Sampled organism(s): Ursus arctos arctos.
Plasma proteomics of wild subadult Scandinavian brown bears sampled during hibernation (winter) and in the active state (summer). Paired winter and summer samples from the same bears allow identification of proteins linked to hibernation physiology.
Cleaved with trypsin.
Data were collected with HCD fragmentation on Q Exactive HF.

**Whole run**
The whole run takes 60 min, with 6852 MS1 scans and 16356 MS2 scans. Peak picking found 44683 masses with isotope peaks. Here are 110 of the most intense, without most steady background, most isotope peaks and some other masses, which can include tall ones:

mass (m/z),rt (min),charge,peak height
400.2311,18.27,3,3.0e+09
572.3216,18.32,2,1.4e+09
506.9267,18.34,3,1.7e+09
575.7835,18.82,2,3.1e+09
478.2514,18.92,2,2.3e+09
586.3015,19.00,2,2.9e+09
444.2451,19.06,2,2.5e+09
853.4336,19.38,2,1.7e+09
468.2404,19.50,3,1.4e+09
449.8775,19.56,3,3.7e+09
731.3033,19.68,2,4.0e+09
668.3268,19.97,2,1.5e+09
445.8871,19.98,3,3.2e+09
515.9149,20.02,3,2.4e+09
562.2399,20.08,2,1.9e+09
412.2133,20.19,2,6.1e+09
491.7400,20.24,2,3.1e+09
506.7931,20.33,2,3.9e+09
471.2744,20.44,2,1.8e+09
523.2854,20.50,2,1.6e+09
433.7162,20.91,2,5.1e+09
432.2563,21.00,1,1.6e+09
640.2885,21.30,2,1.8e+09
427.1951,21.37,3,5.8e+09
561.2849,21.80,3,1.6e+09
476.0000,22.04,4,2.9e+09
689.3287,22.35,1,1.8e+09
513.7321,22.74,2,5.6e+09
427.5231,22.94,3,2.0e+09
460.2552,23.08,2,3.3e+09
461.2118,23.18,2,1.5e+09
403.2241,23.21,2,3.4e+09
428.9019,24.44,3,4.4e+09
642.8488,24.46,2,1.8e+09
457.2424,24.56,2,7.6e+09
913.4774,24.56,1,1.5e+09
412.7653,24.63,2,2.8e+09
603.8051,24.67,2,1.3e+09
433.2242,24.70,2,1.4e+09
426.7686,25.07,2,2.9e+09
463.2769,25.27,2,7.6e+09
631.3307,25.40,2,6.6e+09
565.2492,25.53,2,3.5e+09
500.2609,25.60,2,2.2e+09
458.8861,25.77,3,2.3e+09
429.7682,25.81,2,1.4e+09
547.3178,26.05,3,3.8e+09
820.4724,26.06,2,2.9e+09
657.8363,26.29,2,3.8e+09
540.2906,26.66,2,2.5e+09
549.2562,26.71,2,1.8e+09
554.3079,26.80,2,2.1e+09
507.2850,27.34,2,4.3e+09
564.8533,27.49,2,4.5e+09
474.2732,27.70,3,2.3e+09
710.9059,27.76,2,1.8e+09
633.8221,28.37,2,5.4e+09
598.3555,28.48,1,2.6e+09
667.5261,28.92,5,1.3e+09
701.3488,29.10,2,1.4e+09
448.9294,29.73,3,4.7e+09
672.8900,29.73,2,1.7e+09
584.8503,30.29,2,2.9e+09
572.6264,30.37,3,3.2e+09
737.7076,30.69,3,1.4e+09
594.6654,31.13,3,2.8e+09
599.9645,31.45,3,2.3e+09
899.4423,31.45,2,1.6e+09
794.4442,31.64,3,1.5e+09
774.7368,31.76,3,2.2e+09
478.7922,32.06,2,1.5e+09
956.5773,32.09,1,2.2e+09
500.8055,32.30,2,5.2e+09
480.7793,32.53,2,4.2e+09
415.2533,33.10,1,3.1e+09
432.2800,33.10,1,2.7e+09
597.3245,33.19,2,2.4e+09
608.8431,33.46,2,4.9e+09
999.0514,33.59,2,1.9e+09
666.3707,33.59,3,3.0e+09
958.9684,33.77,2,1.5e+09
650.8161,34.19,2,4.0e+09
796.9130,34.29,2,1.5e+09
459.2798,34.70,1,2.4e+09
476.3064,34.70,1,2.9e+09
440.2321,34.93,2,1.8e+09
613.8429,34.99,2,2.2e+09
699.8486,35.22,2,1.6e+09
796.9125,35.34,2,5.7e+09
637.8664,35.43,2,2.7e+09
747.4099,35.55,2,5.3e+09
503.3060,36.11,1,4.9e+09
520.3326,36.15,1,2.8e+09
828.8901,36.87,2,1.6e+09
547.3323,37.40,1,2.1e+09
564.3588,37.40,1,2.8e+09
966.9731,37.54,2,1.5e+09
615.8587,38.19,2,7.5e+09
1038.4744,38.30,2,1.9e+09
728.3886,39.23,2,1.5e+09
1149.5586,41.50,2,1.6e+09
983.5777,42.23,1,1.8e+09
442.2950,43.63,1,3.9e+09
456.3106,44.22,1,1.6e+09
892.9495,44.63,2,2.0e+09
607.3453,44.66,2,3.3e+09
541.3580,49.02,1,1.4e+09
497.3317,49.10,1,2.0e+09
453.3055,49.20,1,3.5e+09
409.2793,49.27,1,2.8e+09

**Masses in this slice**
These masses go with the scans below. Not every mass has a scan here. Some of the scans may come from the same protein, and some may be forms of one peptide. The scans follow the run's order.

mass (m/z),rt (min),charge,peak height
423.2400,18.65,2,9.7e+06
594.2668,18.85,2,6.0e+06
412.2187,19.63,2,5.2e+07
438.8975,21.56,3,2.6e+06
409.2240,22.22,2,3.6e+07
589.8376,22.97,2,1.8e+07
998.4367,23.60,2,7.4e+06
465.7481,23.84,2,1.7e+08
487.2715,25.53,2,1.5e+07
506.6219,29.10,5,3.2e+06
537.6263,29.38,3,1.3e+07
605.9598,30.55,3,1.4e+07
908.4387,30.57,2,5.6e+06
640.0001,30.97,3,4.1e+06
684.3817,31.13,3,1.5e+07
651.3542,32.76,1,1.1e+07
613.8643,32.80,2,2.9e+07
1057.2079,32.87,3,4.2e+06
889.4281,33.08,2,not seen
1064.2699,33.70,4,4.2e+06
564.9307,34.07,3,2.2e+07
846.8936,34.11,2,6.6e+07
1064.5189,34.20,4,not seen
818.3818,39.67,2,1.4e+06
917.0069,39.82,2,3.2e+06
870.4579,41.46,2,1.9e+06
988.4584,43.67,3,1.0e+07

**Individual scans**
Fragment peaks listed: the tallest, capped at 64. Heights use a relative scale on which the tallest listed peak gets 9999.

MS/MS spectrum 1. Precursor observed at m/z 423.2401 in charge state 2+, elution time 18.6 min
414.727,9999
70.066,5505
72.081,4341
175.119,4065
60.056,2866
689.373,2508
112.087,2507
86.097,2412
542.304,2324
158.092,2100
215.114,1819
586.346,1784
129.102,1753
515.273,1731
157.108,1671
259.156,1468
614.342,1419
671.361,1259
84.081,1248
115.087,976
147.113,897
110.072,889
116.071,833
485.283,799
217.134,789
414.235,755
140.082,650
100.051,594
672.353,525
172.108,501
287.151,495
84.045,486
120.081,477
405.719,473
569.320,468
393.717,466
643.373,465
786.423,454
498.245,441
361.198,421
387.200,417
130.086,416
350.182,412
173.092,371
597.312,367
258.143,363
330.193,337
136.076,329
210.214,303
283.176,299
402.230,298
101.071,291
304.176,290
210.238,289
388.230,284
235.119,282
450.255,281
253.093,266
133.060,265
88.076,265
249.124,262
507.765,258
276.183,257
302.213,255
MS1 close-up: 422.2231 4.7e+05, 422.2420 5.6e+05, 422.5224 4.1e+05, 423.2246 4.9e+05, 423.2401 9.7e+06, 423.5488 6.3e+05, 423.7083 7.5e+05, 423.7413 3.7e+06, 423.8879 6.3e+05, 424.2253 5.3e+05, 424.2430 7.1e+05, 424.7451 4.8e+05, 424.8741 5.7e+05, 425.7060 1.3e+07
Peak identities: 175.119: y1 +R | 388.230: y4 +GVG | 485.283: y5 +P | 542.304: y6 +G | 689.373: y7 +F | 304.176: b2 +RF | 361.198: b3 +G | 515.273: b5 +PG | 258.143: b5 2+ | 614.342: b6 +V | 671.361: b7 +G | 157.108: y1-H2O | 158.092: y1-NH3 | 215.114: y2-NH3 | 672.353: y7-NH3 | 287.151: b2-NH3 | 498.245: b5-NH3 | 597.312: b6-NH3 | 276.183: a2 | 586.346: a6 | 414.235: precursor-H2O 2+ | 414.727: precursor-NH3 2+ | 70.066: immonium P | 72.081: immonium V | 112.087: immonium R-NH3 | 120.081: immonium F
Possible sequences:
- RFGPGVGR - 99%

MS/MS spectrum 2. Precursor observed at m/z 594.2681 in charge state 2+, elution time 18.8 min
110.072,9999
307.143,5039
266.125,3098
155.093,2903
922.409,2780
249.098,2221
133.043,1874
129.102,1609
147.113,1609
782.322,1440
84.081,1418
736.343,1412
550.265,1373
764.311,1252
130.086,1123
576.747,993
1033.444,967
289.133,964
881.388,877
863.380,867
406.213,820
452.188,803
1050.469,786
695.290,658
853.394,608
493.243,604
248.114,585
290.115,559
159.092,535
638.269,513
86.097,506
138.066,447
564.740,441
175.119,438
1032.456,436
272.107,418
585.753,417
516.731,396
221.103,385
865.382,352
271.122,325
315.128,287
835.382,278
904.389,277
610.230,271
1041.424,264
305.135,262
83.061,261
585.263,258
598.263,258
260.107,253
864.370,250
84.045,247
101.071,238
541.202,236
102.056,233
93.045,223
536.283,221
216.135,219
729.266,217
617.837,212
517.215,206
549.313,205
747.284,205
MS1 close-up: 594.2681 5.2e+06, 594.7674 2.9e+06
Peak identities: 147.113: y1 +K | 307.143: y2 +C(+57.02) | 406.213: y3 +V | 493.243: y4 +S | 550.265: y5 +G | 736.343: y6 +W | 865.382: y7 +E | 922.409: y8 +G | 1050.469: y9 +Q | 266.125: b2 +HQ | 452.188: b4 +GE | 638.269: b5 +W | 695.290: b6 +G | 782.322: b7 +S | 881.388: b8 +V | 1041.424: b9 +C(+57.02) | 129.102: y1-H2O | 130.086: y1-NH3 | 289.133: y2-H2O | 290.115: y2-NH3 | 1032.456: y9-H2O | 1033.444: y9-NH3 | 516.731: y9-H2O 2+ | 248.114: b2-H2O | 249.098: b2-NH3 | 305.135: b3-H2O | 764.311: b7-H2O | 863.380: b8-H2O | 864.370: b8-NH3 | 853.394: a8 | 585.263: precursor-H2O 2+ | 585.753: precursor-NH3 2+ | 260.107: internal VC(+57.02) | 315.128: internal QGE | 84.045: immonium E-H2O | 84.081: immonium K-NH3 | 101.071: immonium Q | 102.056: immonium E | 110.072: immonium H | 133.043: immonium C(cam) | 159.092: immonium W
Possible sequences:
- HQGEWGSVC(+57.02)K - 99%

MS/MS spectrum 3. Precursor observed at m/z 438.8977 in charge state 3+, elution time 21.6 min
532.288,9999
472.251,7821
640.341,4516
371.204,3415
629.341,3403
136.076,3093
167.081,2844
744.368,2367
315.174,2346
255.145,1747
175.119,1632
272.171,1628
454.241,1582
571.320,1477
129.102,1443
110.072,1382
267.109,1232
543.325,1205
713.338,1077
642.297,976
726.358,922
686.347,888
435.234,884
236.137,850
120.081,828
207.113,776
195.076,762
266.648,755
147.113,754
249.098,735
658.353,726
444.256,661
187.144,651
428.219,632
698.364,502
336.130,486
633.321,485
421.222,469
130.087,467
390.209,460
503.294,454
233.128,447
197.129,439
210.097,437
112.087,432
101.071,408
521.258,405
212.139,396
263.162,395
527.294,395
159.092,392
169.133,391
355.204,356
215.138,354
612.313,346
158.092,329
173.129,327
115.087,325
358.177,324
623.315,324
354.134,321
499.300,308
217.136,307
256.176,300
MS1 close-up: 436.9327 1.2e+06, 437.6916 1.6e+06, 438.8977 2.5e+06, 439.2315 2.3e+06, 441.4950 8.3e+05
Peak identities: 175.119: y1 +R | 272.171: y2 +P | 435.234: y3 +Y | 532.288: y4 +P | 266.648: y4 2+ | 629.341: y5 +P | 315.174: y5 2+ | 744.368: y6 +S(+27.99) | 256.176: b2 +RV | 371.204: b3 +D | 472.251: b4 +T | 571.320: b5 +V | 686.347: b6 +S(+27.99) | 158.092: y1-NH3 | 255.145: y2-NH3 | 612.313: y5-NH3 | 726.358: y6-H2O | 521.258: y9-H2O 2+ | 120.081: b2-NH3 2+ | 454.241: b4-H2O | 444.256: a4 | 543.325: a5 | 658.353: a6 | 358.177: internal PPY | 112.087: immonium R-NH3 | 136.076: immonium Y
Possible sequences:
- RVDTVS(+27.99)PPYPR - 90%

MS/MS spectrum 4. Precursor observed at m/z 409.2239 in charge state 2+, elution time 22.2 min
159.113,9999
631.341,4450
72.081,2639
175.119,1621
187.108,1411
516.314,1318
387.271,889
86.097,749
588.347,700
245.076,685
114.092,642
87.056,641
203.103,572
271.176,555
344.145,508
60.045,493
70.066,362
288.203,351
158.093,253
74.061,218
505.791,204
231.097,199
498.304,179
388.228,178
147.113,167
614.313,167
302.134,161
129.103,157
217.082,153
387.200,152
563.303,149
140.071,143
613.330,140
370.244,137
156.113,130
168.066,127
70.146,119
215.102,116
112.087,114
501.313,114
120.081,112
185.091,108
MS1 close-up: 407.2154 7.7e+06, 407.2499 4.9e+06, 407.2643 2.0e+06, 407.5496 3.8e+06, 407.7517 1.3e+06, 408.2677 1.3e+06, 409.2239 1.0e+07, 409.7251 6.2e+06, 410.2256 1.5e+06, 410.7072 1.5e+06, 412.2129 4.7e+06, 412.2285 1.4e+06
Peak identities: 175.119: y1 +R | 288.203: y2 +L | 387.271: y3 +V | 516.314: y4 +E | 631.341: y5 +D | 187.108: b2 +SV | 302.134: b3 +D | 158.093: y1-NH3 | 271.176: y2-NH3 | 370.244: y3-NH3 | 498.304: y4-H2O | 613.330: y5-H2O | 614.313: y5-NH3 | 60.045: a1 | 159.113: a2 | 215.102: internal VD | 217.082: internal DE-CO | 245.076: internal DE | 344.145: internal VDE | 72.081: immonium V | 86.097: immonium L/I | 112.087: immonium R-NH3
Possible sequences:
- SVDEVLR - 99%

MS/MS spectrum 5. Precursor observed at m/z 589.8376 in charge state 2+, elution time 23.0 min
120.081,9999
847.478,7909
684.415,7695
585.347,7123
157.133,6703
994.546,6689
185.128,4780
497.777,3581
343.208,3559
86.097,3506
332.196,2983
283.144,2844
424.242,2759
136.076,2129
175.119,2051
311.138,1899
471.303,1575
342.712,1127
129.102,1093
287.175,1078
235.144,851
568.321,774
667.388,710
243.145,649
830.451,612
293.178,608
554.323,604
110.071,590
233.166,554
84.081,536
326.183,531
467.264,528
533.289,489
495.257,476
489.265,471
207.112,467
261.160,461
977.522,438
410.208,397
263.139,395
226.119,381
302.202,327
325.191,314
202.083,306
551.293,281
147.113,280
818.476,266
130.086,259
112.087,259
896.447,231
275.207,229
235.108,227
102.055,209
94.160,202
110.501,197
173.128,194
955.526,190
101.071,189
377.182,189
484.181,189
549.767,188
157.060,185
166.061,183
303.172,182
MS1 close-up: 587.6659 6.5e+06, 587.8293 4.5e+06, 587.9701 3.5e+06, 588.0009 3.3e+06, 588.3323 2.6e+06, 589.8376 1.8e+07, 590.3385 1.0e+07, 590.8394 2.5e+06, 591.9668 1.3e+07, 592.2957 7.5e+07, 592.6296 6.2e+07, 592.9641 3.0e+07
Peak identities: 175.119: y1 +R | 343.208: y3 +PA | 471.303: y4 +K | 585.347: y5 +N | 293.178: y5 2+ | 684.415: y6 +V | 342.712: y6 2+ | 847.478: y7 +Y | 424.242: y7 2+ | 994.546: y8 +F | 497.777: y8 2+ | 554.323: y9 2+ +L | 185.128: b2 +AL | 332.196: b3 +F | 495.257: b4 +Y | 467.264: b8 2+ | 326.183: y3-NH3 | 568.321: y5-NH3 | 667.388: y6-NH3 | 830.451: y7-NH3 | 977.522: y8-NH3 | 489.265: y8-NH3 2+ | 157.133: a2 | 233.166: internal LF-CO | 235.144: internal YV-CO | 243.145: internal NK | 261.160: internal LF | 263.139: internal YV | 283.144: internal FY-CO | 311.138: internal FY | 377.182: internal YVN | 410.208: internal FYV | 84.081: immonium K-NH3 | 86.097: immonium L/I | 112.087: immonium R-NH3 | 120.081: immonium F | 136.076: immonium Y
Possible sequences:
- ALFYVNKPAR - 99%

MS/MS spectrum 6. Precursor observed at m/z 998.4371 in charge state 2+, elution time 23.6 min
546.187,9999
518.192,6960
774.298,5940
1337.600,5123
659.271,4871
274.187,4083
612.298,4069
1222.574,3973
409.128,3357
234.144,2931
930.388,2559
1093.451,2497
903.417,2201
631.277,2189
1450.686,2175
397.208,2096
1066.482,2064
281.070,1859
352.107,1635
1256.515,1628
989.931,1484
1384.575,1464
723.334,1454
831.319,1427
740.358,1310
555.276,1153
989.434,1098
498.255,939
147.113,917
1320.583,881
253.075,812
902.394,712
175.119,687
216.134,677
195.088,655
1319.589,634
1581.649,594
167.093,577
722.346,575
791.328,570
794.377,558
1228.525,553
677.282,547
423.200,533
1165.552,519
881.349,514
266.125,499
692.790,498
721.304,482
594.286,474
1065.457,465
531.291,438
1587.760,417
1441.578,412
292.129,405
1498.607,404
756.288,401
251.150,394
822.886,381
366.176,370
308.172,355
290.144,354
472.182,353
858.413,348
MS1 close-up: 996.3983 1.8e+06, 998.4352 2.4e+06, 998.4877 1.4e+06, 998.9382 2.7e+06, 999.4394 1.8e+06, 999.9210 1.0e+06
Peak identities: 175.119: y1 +R | 498.255: y3 +WH | 555.276: y4 +G | 612.298: y5 +G | 740.358: y7 +GA | 1256.515: b11 | 1384.575: b13 +GA | 692.790: b13 2+ | 1441.578: b14 +G | 721.304: b14 2+ | 1498.607: b15 +G | 723.334: y7-NH3 | 1228.525: a11 | 989.434: precursor-H2O 2+ | 989.931: precursor-NH3 2+
Possible sequences:
- (+26.02)-SQSSGLC(+57.02)HC(+57.02)GRGAGGWHR - 30%

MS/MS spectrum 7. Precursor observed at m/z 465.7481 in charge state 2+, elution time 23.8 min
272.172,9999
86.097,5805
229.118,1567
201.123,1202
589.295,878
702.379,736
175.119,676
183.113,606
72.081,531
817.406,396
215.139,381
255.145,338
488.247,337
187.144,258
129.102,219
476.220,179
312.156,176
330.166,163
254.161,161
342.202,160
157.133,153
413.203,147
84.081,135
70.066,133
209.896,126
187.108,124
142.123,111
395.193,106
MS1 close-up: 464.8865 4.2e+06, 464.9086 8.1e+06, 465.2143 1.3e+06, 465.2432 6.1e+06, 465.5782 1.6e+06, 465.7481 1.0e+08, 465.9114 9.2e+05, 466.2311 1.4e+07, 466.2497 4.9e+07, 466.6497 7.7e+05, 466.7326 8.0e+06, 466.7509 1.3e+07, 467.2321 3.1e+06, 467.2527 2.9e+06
Peak identities: 175.119: y1 +R | 272.172: y2 +P | 488.247: y4 +TD | 589.295: y5 +T | 702.379: y6 +L | 817.406: y7 +D | 229.118: b2 +LD | 342.202: b3 +L | 254.161: y2-H2O | 255.145: y2-NH3 | 201.123: a2 | 187.144: internal LT-CO | 215.139: internal LT | 312.156: internal DLT-H2O | 330.166: internal DLT | 70.066: immonium P | 86.097: immonium L/I
Possible sequences:
- LDLTTDPR - 99%

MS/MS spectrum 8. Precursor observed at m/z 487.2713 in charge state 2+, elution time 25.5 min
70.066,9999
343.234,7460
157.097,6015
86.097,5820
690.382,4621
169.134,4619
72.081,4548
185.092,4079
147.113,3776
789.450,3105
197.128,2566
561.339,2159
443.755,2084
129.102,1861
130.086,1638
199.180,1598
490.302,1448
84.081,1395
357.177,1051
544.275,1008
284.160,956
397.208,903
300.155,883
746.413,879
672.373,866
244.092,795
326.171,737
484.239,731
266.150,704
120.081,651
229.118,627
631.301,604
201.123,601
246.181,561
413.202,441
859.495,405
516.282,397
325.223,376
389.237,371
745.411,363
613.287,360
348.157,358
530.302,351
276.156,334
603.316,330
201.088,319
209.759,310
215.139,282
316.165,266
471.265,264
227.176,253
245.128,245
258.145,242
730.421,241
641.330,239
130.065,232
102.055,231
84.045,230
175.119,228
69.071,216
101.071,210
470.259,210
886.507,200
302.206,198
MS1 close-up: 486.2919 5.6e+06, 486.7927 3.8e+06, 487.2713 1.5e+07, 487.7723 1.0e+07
Peak identities: 147.113: y1 +K | 246.181: y2 +V | 343.234: y3 +P | 490.302: y4 +F | 561.339: y5 +A | 690.382: y6 +E | 789.450: y7 +V | 886.507: y8 +P | 443.755: y8 2+ | 185.092: b2 +SP | 284.160: b3 +V | 413.202: b4 +E | 484.239: b5 +A | 129.102: y1-H2O | 130.086: y1-NH3 | 325.223: y3-H2O | 672.373: y6-H2O | 266.150: b3-H2O | 157.097: a2 | 169.134: internal PV-CO | 197.128: internal PV | 201.088: internal EA | 201.123: internal VE-CO | 229.118: internal VE | 245.128: internal FP | 300.155: internal VEA | 316.165: internal AFP | 326.171: internal PVE | 348.157: internal EAF | 397.208: internal PVEA | 544.275: internal PVEAF | 641.330: internal PVEAFP | 70.066: immonium P | 72.081: immonium V | 84.045: immonium E-H2O | 84.081: immonium K-NH3 | 102.055: immonium E | 120.081: immonium F
Possible sequences:
- SPVEAFPVK - 99%

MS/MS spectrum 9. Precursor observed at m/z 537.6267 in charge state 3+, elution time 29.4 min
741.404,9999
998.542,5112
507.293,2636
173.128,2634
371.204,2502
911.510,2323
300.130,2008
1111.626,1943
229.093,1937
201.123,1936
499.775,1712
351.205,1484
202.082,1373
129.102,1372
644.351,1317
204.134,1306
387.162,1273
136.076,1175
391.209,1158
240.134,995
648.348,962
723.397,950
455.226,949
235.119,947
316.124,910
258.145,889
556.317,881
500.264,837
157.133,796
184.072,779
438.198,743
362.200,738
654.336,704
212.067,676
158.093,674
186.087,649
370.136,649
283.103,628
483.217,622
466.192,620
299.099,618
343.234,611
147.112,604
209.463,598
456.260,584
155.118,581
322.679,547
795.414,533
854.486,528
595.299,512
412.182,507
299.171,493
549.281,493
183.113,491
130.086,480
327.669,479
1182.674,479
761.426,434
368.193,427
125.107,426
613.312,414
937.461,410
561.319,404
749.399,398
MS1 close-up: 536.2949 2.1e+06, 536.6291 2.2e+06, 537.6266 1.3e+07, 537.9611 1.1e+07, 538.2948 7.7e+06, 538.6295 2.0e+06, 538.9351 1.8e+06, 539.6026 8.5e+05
Peak identities: 147.112: y1 +K | 204.134: y2 +G | 351.205: y3 +F | 507.293: y5 +GV | 644.351: y6 +H | 322.679: y6 2+ | 741.404: y7 +P | 371.204: y7 2+ | 854.486: y8 +L | 911.510: y9 +G | 456.260: y9 2+ | 998.542: y10 +S | 499.775: y10 2+ | 1111.626: y11 +L | 556.317: y11 2+ | 749.399: y15 2+ | 201.123: b2 +LS | 129.102: y1-H2O | 130.086: y1-NH3 | 183.113: b2-H2O | 412.182: b4-NH3 | 483.217: b5-NH3 | 173.128: a2 | 158.093: internal NA-CO | 184.072: internal SN-H2O | 186.087: internal NA | 202.082: internal SN | 229.093: internal NN | 235.119: internal PH | 240.134: internal LSG-H2O | 258.145: internal LSG | 299.171: internal NAL | 300.130: internal NNA | 316.124: internal SNN | 387.162: internal SNNA | 391.209: internal PHGV | 595.299: internal PHGVFG
Possible sequences:
- LSNNALSGLPHGVFGK - 99%

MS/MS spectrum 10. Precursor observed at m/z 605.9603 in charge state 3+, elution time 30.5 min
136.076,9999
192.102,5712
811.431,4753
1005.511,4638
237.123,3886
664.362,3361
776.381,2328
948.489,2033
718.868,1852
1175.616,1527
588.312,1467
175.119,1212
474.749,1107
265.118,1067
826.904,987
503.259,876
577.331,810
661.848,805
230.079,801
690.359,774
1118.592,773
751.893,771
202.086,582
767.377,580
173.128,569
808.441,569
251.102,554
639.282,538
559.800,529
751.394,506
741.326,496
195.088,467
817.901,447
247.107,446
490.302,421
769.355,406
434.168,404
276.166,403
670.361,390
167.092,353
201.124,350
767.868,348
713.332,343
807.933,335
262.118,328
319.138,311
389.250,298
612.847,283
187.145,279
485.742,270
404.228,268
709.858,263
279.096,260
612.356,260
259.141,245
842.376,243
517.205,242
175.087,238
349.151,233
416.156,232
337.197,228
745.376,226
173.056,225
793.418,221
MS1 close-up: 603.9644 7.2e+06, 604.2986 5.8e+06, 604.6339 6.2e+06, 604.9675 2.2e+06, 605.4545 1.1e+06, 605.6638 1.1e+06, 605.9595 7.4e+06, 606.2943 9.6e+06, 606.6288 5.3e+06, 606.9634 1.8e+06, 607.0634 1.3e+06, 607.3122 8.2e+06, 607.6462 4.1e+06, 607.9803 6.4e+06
Peak identities: 175.119: y1 +R | 276.166: y2 +T | 389.250: y3 +L | 490.302: y4 +T | 577.331: y5 +S | 664.362: y6 +S | 811.431: y7 +F | 948.489: y8 +H | 474.749: y8 2+ | 1005.511: y9 +G | 503.259: y9 2+ | 1118.592: y10 +L | 559.800: y10 2+ | 1175.616: y11 +G | 588.312: y11 2+ | 661.848: y12 2+ +F | 690.359: y13 2+ +G | 718.868: y14 2+ +G | 776.381: y15 2+ +D | 826.904: y16 2+ +T | 265.118: b2 +YT | 259.141: y2-NH3 | 793.418: y7-H2O | 709.858: y14-H2O 2+ | 767.377: y15-H2O 2+ | 767.868: y15-NH3 2+ | 817.901: y16-H2O 2+ | 247.107: b2-H2O | 237.123: a2 | 167.092: internal GH-CO | 173.056: internal DG | 195.088: internal GH | 230.079: internal DGG | 262.118: internal GGF | 319.138: internal GGFG | 136.076: immonium Y
Possible sequences:
- YTDGGFGLGHFSSTLTR - 99%

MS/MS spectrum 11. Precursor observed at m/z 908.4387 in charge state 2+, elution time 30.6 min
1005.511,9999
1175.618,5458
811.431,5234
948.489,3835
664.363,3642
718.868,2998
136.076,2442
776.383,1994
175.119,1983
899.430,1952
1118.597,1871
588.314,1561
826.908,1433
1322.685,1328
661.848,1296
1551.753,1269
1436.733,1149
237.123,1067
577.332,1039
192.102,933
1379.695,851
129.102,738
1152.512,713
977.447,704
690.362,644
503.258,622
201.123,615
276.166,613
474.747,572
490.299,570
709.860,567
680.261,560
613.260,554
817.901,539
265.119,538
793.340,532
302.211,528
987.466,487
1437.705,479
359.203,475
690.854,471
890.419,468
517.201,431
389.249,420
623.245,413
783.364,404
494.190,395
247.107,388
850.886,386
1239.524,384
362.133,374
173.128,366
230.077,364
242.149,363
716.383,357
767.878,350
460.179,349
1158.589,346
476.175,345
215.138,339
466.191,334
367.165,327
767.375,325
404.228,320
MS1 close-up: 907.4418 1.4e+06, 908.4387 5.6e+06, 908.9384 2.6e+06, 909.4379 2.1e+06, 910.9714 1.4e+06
Same neutral mass as scan 10, at another charge and at about the same time. The peaks in common include scan 10's y10, y11, y11 2+, y12 2+, y13 2+, y14 2+, y15 2+ and y16 2+.
Peak identities: 175.119: y1 +R | 276.166: y2 +T | 389.249: y3 +L | 490.299: y4 +T | 577.332: y5 +S | 664.363: y6 +S | 811.431: y7 +F | 948.489: y8 +H | 474.747: y8 2+ | 1005.511: y9 +G | 503.258: y9 2+ | 1118.597: y10 +L | 1175.618: y11 +G | 588.314: y11 2+ | 1322.685: y12 +F | 661.848: y12 2+ | 1379.695: y13 +G | 690.362: y13 2+ | 1436.733: y14 +G | 718.868: y14 2+ | 1551.753: y15 +D | 776.383: y15 2+ | 826.908: y16 2+ +T | 265.119: b2 +YT | 494.190: b5 +DGG | 1152.512: b11 | 1158.589: y11-NH3 | 709.860: y14-H2O 2+ | 767.375: y15-H2O 2+ | 767.878: y15-NH3 2+ | 817.901: y16-H2O 2+ | 247.107: b2-H2O | 362.133: b3-H2O | 476.175: b5-H2O | 623.245: b6-H2O | 680.261: b7-H2O | 237.123: a2 | 466.191: a5 | 899.430: precursor-H2O 2+ | 215.138: internal TL | 230.077: internal DGG | 136.076: immonium Y
Possible sequences:
- YTDGGFGLGHFSSTLTR - 99%

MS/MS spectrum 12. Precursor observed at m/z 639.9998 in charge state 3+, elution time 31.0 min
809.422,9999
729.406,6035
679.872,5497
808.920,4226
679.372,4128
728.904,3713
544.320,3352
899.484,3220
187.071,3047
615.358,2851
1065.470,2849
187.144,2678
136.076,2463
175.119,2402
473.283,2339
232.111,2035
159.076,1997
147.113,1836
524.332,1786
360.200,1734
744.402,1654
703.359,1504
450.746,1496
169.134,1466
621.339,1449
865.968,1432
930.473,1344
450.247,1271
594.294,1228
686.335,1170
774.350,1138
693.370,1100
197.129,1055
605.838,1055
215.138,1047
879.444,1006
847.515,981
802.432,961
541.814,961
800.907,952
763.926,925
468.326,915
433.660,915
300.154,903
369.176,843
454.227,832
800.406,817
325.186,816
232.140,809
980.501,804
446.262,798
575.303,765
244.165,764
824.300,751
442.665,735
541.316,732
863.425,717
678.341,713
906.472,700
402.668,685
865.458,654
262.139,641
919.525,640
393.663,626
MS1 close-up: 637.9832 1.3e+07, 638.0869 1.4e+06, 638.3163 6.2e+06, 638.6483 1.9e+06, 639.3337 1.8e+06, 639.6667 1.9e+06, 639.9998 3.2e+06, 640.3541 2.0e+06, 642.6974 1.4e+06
Peak identities: 175.119: y1 +R | 541.316: y9 2+ | 605.838: y10 2+ +E | 679.372: y11 2+ +F | 728.904: y12 2+ +V | 808.920: y13 2+ +C(+57.02) | 865.458: y14 2+ +I | 187.071: b2 +DA | 300.154: b3 +I | 524.332: y4-NH3 | 800.406: y13-NH3 2+ | 159.076: a2 | 541.814: y9 2+ 13C | 679.872: y11 2+ 13C | 729.406: y12 2+ 13C | 800.907: y13-NH3 2+ 13C | 809.422: y13 2+ 13C | 865.968: y14 2+ 13C
Possible sequences:
- DAIC(+57.02)VFEQNQGLPLRR as its M+2 isotope - 90%

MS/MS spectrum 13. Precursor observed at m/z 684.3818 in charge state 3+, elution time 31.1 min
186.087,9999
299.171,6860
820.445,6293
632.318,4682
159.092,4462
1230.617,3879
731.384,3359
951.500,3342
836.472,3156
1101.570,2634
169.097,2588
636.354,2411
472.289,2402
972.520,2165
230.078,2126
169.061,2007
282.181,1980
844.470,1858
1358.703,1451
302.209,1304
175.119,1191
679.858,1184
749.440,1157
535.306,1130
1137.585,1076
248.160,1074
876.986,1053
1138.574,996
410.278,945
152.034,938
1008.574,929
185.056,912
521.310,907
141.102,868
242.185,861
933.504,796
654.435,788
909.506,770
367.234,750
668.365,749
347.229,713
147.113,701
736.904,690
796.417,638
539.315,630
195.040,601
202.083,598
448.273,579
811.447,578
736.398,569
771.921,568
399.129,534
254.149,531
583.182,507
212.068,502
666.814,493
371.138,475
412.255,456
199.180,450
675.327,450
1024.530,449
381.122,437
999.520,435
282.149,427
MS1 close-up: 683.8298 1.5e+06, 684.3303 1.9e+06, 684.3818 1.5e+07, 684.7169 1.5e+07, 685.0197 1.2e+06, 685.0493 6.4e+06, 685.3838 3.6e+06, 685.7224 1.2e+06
Peak identities: 175.119: y1 +R | 472.289: y4 +PVT | 632.318: y5 +C(+57.02) | 731.384: y6 +V | 844.470: y7 +L | 972.520: y8 +Q | 1101.570: y9 +E | 1230.617: y10 +E | 1358.703: y11 +K | 679.858: y11 2+ | 736.398: y12 2+ +L | 771.921: y13 2+ +A | 820.445: y14 2+ +P | 876.986: y15 2+ +L | 186.087: b2 +GQ | 299.171: b3 +L | 412.255: b4 +L | 811.447: y14-H2O 2+ | 169.061: b2-NH3 | 141.102: internal PA-CO | 169.097: internal PA | 242.185: internal LK | 282.181: internal LPA | 410.278: internal PALK | 539.315: internal PALKE | 668.365: internal PALKEE | 736.904: y12 2+ 13C
Possible sequences:
- GQLLPALKEEQLVC(+57.02)PVTR - 99%

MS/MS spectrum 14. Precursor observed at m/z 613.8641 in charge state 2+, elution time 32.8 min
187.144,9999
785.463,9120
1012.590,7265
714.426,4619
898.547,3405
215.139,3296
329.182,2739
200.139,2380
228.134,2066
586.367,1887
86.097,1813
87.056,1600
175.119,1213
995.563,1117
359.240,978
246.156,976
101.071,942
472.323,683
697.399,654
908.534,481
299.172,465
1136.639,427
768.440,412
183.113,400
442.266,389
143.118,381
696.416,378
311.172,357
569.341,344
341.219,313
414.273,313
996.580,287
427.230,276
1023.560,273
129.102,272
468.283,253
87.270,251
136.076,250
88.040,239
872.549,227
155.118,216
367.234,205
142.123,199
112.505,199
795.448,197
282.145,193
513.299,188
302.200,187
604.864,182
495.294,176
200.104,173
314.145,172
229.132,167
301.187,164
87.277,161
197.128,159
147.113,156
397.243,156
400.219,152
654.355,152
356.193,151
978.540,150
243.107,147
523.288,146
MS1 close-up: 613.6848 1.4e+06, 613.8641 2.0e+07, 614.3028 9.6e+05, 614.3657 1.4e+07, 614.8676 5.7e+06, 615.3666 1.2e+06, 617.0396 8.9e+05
Peak identities: 175.119: y1 +R | 246.156: y2 +A | 359.240: y3 +L | 472.323: y4 +L | 586.367: y5 +N | 714.426: y6 +Q | 785.463: y7 +A | 898.547: y8 +L | 1012.590: y9 +N | 215.139: b2 +TL | 329.182: b3 +N | 442.266: b4 +L | 513.299: b5 +A | 229.132: y2-NH3 | 569.341: y5-NH3 | 697.399: y6-NH3 | 768.440: y7-NH3 | 995.563: y9-NH3 | 197.128: b2-H2O | 311.172: b3-H2O | 495.294: b5-H2O | 187.144: a2 | 301.187: a3 | 414.273: a4 | 604.864: precursor-H2O 2+ | 200.104: internal AQ | 200.139: internal LN-CO | 228.134: internal LN | 243.107: internal QN | 299.172: internal NLA | 314.145: internal AQN | 341.219: internal LNL | 356.193: internal QNL | 427.230: internal NLAQ | 86.097: immonium L/I | 87.056: immonium N | 101.071: immonium Q
Possible sequences:
- TLNLAQNLLAR - 99%

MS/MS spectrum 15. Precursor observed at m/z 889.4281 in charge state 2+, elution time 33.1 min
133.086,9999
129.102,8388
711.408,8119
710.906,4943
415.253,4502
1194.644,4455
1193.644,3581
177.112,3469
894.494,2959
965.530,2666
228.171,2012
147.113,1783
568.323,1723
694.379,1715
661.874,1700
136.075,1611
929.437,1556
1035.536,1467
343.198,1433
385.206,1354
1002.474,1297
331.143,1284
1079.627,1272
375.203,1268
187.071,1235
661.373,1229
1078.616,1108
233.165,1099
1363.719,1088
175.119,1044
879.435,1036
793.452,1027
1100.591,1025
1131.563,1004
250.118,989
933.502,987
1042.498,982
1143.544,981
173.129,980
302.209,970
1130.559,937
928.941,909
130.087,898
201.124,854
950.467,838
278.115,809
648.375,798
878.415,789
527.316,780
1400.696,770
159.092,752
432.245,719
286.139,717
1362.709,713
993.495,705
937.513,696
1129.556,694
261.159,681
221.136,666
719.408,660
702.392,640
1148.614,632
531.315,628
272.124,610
Peak identities: 147.113: y1 +K | 648.375: y6 | 719.408: y7 +A | 879.435: y8 +C(+57.02) | 1042.498: y9 +Y | 1143.544: y10 +T | 261.159: b2 +LF | 375.203: b3 +N | 129.102: y1-H2O | 130.087: y1-NH3 | 233.165: a2 | 136.075: immonium Y
Possible sequences:
- LFNMQTYC(+57.02)AGPAYLK as its M+1 isotope - 90%

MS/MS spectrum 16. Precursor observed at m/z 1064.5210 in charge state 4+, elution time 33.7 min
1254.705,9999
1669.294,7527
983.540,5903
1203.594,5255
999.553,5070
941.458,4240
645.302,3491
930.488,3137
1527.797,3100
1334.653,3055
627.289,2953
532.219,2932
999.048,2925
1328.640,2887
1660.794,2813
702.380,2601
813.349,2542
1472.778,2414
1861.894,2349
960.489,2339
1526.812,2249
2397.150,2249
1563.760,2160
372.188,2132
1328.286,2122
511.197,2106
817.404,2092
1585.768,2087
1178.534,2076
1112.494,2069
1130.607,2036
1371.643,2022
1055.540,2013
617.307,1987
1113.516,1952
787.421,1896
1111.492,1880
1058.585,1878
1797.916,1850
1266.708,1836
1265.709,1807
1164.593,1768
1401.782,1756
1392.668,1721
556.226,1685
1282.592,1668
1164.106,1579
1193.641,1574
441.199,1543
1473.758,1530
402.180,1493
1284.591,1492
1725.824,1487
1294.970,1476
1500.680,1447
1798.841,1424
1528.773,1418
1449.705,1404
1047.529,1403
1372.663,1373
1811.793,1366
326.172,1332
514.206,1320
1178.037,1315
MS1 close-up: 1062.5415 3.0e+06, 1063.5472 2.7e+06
Peak identities: 702.380: y6 | 817.404: y7 +D | 930.488: y8 +L | 1058.585: y9 +K | 1254.705: y11 +PV | 1401.782: y12 +F | 1164.106: y21 2+ | 1334.653: y24 2+ +PED | 1203.594: y32 3+ | 372.188: b4 | 532.219: b5 +C(+57.02) | 645.302: b6 +L | 1585.768: b14 | 1055.540: y19-H2O 2+ | 514.206: b5-H2O | 627.289: b6-H2O | 617.307: a6 | 326.172: internal LPD | 402.180: internal QC(+57.02)L | 441.199: internal PDLD | 556.226: internal PDLDD
Possible sequences:
- GSVQC(+57.02)LPDLDDEKKPEDAQENSPVEAFPVKLDLTTDPR as its M+2 isotope - 85%

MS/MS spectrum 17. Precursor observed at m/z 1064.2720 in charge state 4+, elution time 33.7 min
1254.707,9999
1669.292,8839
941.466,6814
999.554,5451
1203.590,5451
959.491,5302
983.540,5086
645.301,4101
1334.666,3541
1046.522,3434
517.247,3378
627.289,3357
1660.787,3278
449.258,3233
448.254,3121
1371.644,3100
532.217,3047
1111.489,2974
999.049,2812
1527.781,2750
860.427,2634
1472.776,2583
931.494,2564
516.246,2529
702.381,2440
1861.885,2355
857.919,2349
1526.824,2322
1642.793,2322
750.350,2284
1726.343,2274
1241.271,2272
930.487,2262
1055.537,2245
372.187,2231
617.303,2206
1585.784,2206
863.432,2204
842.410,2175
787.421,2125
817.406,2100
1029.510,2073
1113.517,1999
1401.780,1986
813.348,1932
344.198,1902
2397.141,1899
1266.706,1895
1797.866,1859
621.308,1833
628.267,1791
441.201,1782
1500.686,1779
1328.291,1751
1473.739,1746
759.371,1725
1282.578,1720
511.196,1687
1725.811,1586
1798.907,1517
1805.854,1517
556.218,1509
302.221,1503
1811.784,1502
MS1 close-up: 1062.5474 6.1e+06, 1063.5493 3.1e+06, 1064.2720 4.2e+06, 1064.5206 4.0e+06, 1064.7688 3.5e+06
Peak identities: 702.381: y6 | 817.406: y7 +D | 930.487: y8 +L | 1254.707: y11 +PVK | 1401.780: y12 +F | 1334.666: y24 2+ | 1203.590: y32 3+ | 1241.271: y33 3+ +L | 372.187: b4 | 532.217: b5 +C(+57.02) | 645.301: b6 +L | 1055.537: y19-H2O 2+ | 627.289: b6-H2O | 344.198: internal FPV | 441.201: internal PDLD | 931.494: y8 13C
Possible sequences:
- GSVQC(+57.02)LPDLDDEKKPEDAQENSPVEAFPVKLDLTTDPR as its M+1 isotope - 60%

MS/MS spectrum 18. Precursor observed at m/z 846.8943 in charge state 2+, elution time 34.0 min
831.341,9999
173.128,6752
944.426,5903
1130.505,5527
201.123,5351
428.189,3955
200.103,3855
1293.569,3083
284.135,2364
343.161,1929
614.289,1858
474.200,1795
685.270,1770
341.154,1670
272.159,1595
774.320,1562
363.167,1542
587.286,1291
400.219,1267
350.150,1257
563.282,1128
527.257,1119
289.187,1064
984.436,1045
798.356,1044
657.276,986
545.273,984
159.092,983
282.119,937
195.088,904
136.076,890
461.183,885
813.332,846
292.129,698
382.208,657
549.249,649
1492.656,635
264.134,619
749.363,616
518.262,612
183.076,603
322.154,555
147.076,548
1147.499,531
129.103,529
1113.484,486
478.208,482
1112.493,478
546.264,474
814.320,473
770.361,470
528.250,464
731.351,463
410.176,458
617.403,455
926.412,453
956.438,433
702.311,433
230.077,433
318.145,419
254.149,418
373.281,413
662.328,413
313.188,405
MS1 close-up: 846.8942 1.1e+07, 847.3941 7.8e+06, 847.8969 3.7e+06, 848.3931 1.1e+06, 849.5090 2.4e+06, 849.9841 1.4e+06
Peak identities: 147.076: y1 +Q | 284.135: y2 +H | 341.154: y3 +G | 428.189: y4 +S | 527.257: y5 +V | 614.289: y6 +S | 774.320: y7 +C(+57.02) | 831.341: y8 +G | 944.426: y9 +L | 1130.505: y10 +W | 1293.569: y11 +Y | 1492.656: y13 +AQ | 201.123: b2 +SI | 272.159: b3 +A | 400.219: b4 +Q | 563.282: b5 +Y | 749.363: b6 +W | 410.176: y4-H2O | 813.332: y8-H2O | 814.320: y8-NH3 | 926.412: y9-H2O | 1112.493: y10-H2O | 1113.484: y10-NH3 | 702.311: y12-H2O 2+ | 254.149: b3-H2O | 382.208: b4-H2O | 545.273: b5-H2O | 731.351: b6-H2O | 173.128: a2 | 195.088: internal GH | 200.103: internal AQ | 264.134: internal QY-CO | 282.119: internal SGH | 292.129: internal QY | 313.188: internal IAQ | 322.154: internal YW-CO | 350.150: internal YW | 363.167: internal AQY | 478.208: internal QYW | 549.249: internal AQYW | 136.076: immonium Y | 159.092: immonium W
Possible sequences:
- SIAQYWLGC(+57.02)SVSGHQ - 99%

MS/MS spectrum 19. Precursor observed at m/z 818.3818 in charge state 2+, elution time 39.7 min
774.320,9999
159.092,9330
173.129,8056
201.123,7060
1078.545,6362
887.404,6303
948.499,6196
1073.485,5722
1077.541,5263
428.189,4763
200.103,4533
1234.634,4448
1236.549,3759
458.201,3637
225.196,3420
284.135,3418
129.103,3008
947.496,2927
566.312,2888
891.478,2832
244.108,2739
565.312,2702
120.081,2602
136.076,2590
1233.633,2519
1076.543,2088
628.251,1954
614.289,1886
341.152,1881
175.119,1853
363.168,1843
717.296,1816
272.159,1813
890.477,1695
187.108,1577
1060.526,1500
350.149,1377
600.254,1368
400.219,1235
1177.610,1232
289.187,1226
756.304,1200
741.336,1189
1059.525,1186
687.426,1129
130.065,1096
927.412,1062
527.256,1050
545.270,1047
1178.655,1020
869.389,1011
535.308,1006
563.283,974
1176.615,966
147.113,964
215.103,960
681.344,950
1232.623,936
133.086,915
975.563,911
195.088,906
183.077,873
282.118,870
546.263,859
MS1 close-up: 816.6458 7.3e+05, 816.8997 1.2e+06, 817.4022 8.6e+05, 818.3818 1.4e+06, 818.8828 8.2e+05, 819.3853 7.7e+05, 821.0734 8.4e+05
Against scan 18, the neutral mass is about 57.03 Da lighter. Recurring here: that scan's b2, b3, b4, b5, y2, y4, y5 and y6. Shifted by that mass: that scan's y7 to 717.296, y8 to 774.320, y9 to 887.404, y10 to 1073.485, y11 to 1236.549.
Peak identities: 284.135: y2 +HQ | 428.189: y4 +SG | 527.256: y5 +V | 614.289: y6 +S | 717.296: y7 +C | 774.320: y8 +G | 887.404: y9 +L | 1073.485: y10 +W | 1236.549: y11 +Y | 201.123: b2 +SI | 272.159: b3 +A | 400.219: b4 +Q | 563.283: b5 +Y | 350.149: y7-H2O 2+ | 756.304: y8-H2O | 869.389: y9-H2O | 545.270: b5-H2O | 173.129: a2 | 187.108: internal SV | 195.088: internal GH | 200.103: internal AQ | 282.118: internal SGH | 363.168: internal AQY | 136.076: immonium Y | 159.092: immonium W
Possible sequences:
- SIAQYWLGCSVSGHQ - 99%

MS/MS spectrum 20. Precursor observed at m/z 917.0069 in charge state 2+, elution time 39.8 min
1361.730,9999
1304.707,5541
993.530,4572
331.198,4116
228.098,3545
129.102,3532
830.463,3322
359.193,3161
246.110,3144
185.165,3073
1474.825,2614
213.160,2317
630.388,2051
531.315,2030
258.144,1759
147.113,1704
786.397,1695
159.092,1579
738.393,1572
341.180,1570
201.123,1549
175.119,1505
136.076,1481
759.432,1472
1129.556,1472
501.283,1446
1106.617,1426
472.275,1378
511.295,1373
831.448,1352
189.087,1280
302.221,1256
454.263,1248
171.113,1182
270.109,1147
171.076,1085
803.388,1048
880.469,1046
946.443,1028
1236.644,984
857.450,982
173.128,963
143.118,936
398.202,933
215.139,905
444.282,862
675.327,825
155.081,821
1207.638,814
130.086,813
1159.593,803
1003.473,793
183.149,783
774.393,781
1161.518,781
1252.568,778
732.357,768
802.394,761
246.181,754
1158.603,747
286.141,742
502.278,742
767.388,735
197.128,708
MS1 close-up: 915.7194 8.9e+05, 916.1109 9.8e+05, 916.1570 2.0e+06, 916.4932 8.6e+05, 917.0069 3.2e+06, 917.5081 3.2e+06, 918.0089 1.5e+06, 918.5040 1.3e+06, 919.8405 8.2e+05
Peak identities: 147.113: y1 +K | 246.181: y2 +V | 531.315: y5 +GDI | 630.388: y6 +V | 759.432: y7 +E | 830.463: y8 +A | 993.530: y9 +Y | 1106.617: y10 +L | 1207.638: y11 +T | 1304.707: y12 +P | 1361.730: y13 +G | 1474.825: y14 +L | 189.087: b2 +TS | 246.110: b3 +G | 359.193: b4 +L | 472.275: b5 +L | 129.102: y1-H2O | 130.086: y1-NH3 | 171.076: b2-H2O | 228.098: b3-H2O | 341.180: b4-H2O | 454.263: b5-H2O | 511.295: b6-H2O | 331.198: a4 | 444.282: a5 | 143.118: internal GL-CO | 155.081: internal GP | 171.113: internal GL | 185.165: internal IV-CO | 197.128: internal TL-H2O | 213.160: internal IV | 215.139: internal TL | 258.144: internal SGL | 286.141: internal EVG | 136.076: immonium Y
Possible sequences:
- TSGLLGPTLYAEVGDIVK - 99%

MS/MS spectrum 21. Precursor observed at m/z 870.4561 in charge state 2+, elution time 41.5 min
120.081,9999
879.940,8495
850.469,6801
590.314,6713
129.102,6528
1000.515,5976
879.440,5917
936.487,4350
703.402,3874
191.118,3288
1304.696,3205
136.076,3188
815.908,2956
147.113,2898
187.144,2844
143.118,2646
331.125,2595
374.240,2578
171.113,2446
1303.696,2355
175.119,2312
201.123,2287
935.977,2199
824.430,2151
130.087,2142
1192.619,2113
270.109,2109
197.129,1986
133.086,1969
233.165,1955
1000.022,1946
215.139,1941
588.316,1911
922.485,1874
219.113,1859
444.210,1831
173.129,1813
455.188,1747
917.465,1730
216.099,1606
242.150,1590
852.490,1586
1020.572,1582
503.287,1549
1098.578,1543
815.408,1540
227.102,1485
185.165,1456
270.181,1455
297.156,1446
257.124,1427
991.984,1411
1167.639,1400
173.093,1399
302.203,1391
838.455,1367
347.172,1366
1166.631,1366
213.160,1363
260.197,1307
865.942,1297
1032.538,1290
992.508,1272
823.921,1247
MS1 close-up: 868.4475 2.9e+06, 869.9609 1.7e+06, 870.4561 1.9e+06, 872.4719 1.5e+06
Peak identities: none
Possible sequences: unknown

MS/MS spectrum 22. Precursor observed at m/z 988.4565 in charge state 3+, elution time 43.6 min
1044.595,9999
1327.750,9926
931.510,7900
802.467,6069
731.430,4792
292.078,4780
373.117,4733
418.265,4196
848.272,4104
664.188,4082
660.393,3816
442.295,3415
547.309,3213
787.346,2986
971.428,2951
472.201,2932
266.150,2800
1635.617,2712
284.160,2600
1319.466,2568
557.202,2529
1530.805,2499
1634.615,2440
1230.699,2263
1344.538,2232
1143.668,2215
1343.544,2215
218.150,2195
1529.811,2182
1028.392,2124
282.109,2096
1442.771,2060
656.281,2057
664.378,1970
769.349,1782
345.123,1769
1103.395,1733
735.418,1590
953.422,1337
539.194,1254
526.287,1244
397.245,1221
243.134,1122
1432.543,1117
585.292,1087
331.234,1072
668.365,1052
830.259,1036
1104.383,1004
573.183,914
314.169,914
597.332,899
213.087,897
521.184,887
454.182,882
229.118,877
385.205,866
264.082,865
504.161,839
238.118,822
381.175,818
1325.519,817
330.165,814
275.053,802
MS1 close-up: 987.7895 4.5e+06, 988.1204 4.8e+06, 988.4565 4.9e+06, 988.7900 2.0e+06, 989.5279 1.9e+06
Peak identities: 218.150: y2 +AK | 331.234: y3 +L | 418.265: y4 +S | 547.309: y5 +E | 660.393: y6 +L | 731.430: y7 +A | 802.467: y8 +A | 931.510: y9 +E | 1044.595: y10 +L | 1143.668: y11 +V | 1230.699: y12 +S | 1327.750: y13 +P | 664.378: y13 2+ | 1442.771: y14 +D | 1529.811: y15 +S | 292.078: b2 +MC(+57.02) | 504.161: b4 +PD | 664.188: b5 +C(+57.02) | 848.272: b7 +PS | 1103.395: b10 +PSA | 1319.466: b12 +TD | 1432.543: b13 +L | 1634.615: b15 +SD | 830.259: b7-H2O | 264.082: a2 | 213.087: internal PD | 229.118: internal DL | 243.134: internal LE | 266.150: internal PSV-H2O | 284.160: internal PSV | 314.169: internal LEA | 330.165: internal TDL | 345.123: internal C(+57.02)PS | 373.117: internal C(+57.02)PD | 385.205: internal LEAA | 397.245: internal PSVL | 472.201: internal PSATD | 526.287: internal PSVLE | 557.202: internal PDC(+57.02)PS | 585.292: internal PSATDL | 1530.805: y15 13C | 1635.617: b15 13C
Possible sequences:
- MC(+57.02)PDC(+57.02)PSPSATDLSDPSVLEAALESLAK as its M+2 isotope - 99%

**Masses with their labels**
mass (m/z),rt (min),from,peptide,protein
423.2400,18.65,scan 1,RFGPGVGR,CD5L
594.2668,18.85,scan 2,HQGEWGSVC(+57.02)K,CD5L
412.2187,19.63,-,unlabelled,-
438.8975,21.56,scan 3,RVDTVS(+27.99)PPYPR,VTN
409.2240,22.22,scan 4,SVDEVLR,PRDX2
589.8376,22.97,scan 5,ALFYVNKPAR,FETUB
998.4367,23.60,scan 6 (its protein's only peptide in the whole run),(+26.02)-SQSSGLC(+57.02)HC(+57.02)GRGAGGWHR (only a guess),"COL5A1, if the peptide is right (rests on one peptide)"
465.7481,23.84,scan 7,LDLTTDPR,FETUB
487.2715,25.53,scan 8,SPVEAFPVK,FETUB
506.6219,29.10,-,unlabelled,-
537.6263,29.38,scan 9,LSNNALSGLPHGVFGK,CPN2
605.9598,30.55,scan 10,YTDGGFGLGHFSSTLTR,AOC3
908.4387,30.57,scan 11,YTDGGFGLGHFSSTLTR,AOC3
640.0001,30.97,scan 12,DAIC(+57.02)VFEQNQGLPLRR as its M+2 isotope,AOC3
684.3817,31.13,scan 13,GQLLPALKEEQLVC(+57.02)PVTR,CPN2
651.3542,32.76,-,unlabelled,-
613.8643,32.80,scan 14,TLNLAQNLLAR,CPN2
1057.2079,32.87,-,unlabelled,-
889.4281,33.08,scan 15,LFNMQTYC(+57.02)AGPAYLK as its M+1 isotope,CPN2
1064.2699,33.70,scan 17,GSVQC(+57.02)LPDLDDEKKPEDAQENSPVEAFPVKLDLTTDPR as its M+1 isotope (uncertain),"FETUB, if the peptide is right"
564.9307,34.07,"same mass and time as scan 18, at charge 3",SIAQYWLGC(+57.02)SVSGHQ,VTN
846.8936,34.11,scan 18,SIAQYWLGC(+57.02)SVSGHQ,VTN
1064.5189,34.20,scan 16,GSVQC(+57.02)LPDLDDEKKPEDAQENSPVEAFPVKLDLTTDPR as its M+2 isotope,FETUB
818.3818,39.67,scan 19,SIAQYWLGCSVSGHQ,VTN
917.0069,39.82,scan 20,TSGLLGPTLYAEVGDIVK,Coagulation factor V (A0A452RUU7)
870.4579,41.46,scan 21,unlabelled,-
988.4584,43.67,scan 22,MC(+57.02)PDC(+57.02)PSPSATDLSDPSVLEAALESLAK as its M+2 isotope,FETUB

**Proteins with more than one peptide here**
- Scans 1 and 2: 2 peptides of CD5 molecule like (CD5L, A0A452R9W8, Ursus americanus). These scans cover residues 154-163 and 299-306 of its 381 residues.
- Scans 3, 18 and 19: 2 peptides of Vitronectin (VTN, A0A384CFD0, Ursus maritimus). These scans cover residues 445-470 of its 470 residues.
- Scans 5, 7, 8, 16 and 22: 5 peptides of Fetuin B (FETUB, A0A452RLE8, Ursus americanus). These scans cover residues 118-127, 149-176 and 302-339 of its 386 residues. Scan 17 may belong here too.
- Scans 9, 13, 14 and 15: 4 peptides of Carboxypeptidase N subunit 2 (CPN2, A0A8M1F2X0, Ursus maritimus). These scans cover residues 173-183, 200-215 and 417-449 of its 547 residues.
- Scans 10, 11 and 12: 2 peptides of Amine oxidase (AOC3, A0A384CYK7, Ursus maritimus). These scans cover residues 381-397 and 424-439 of its 760 residues.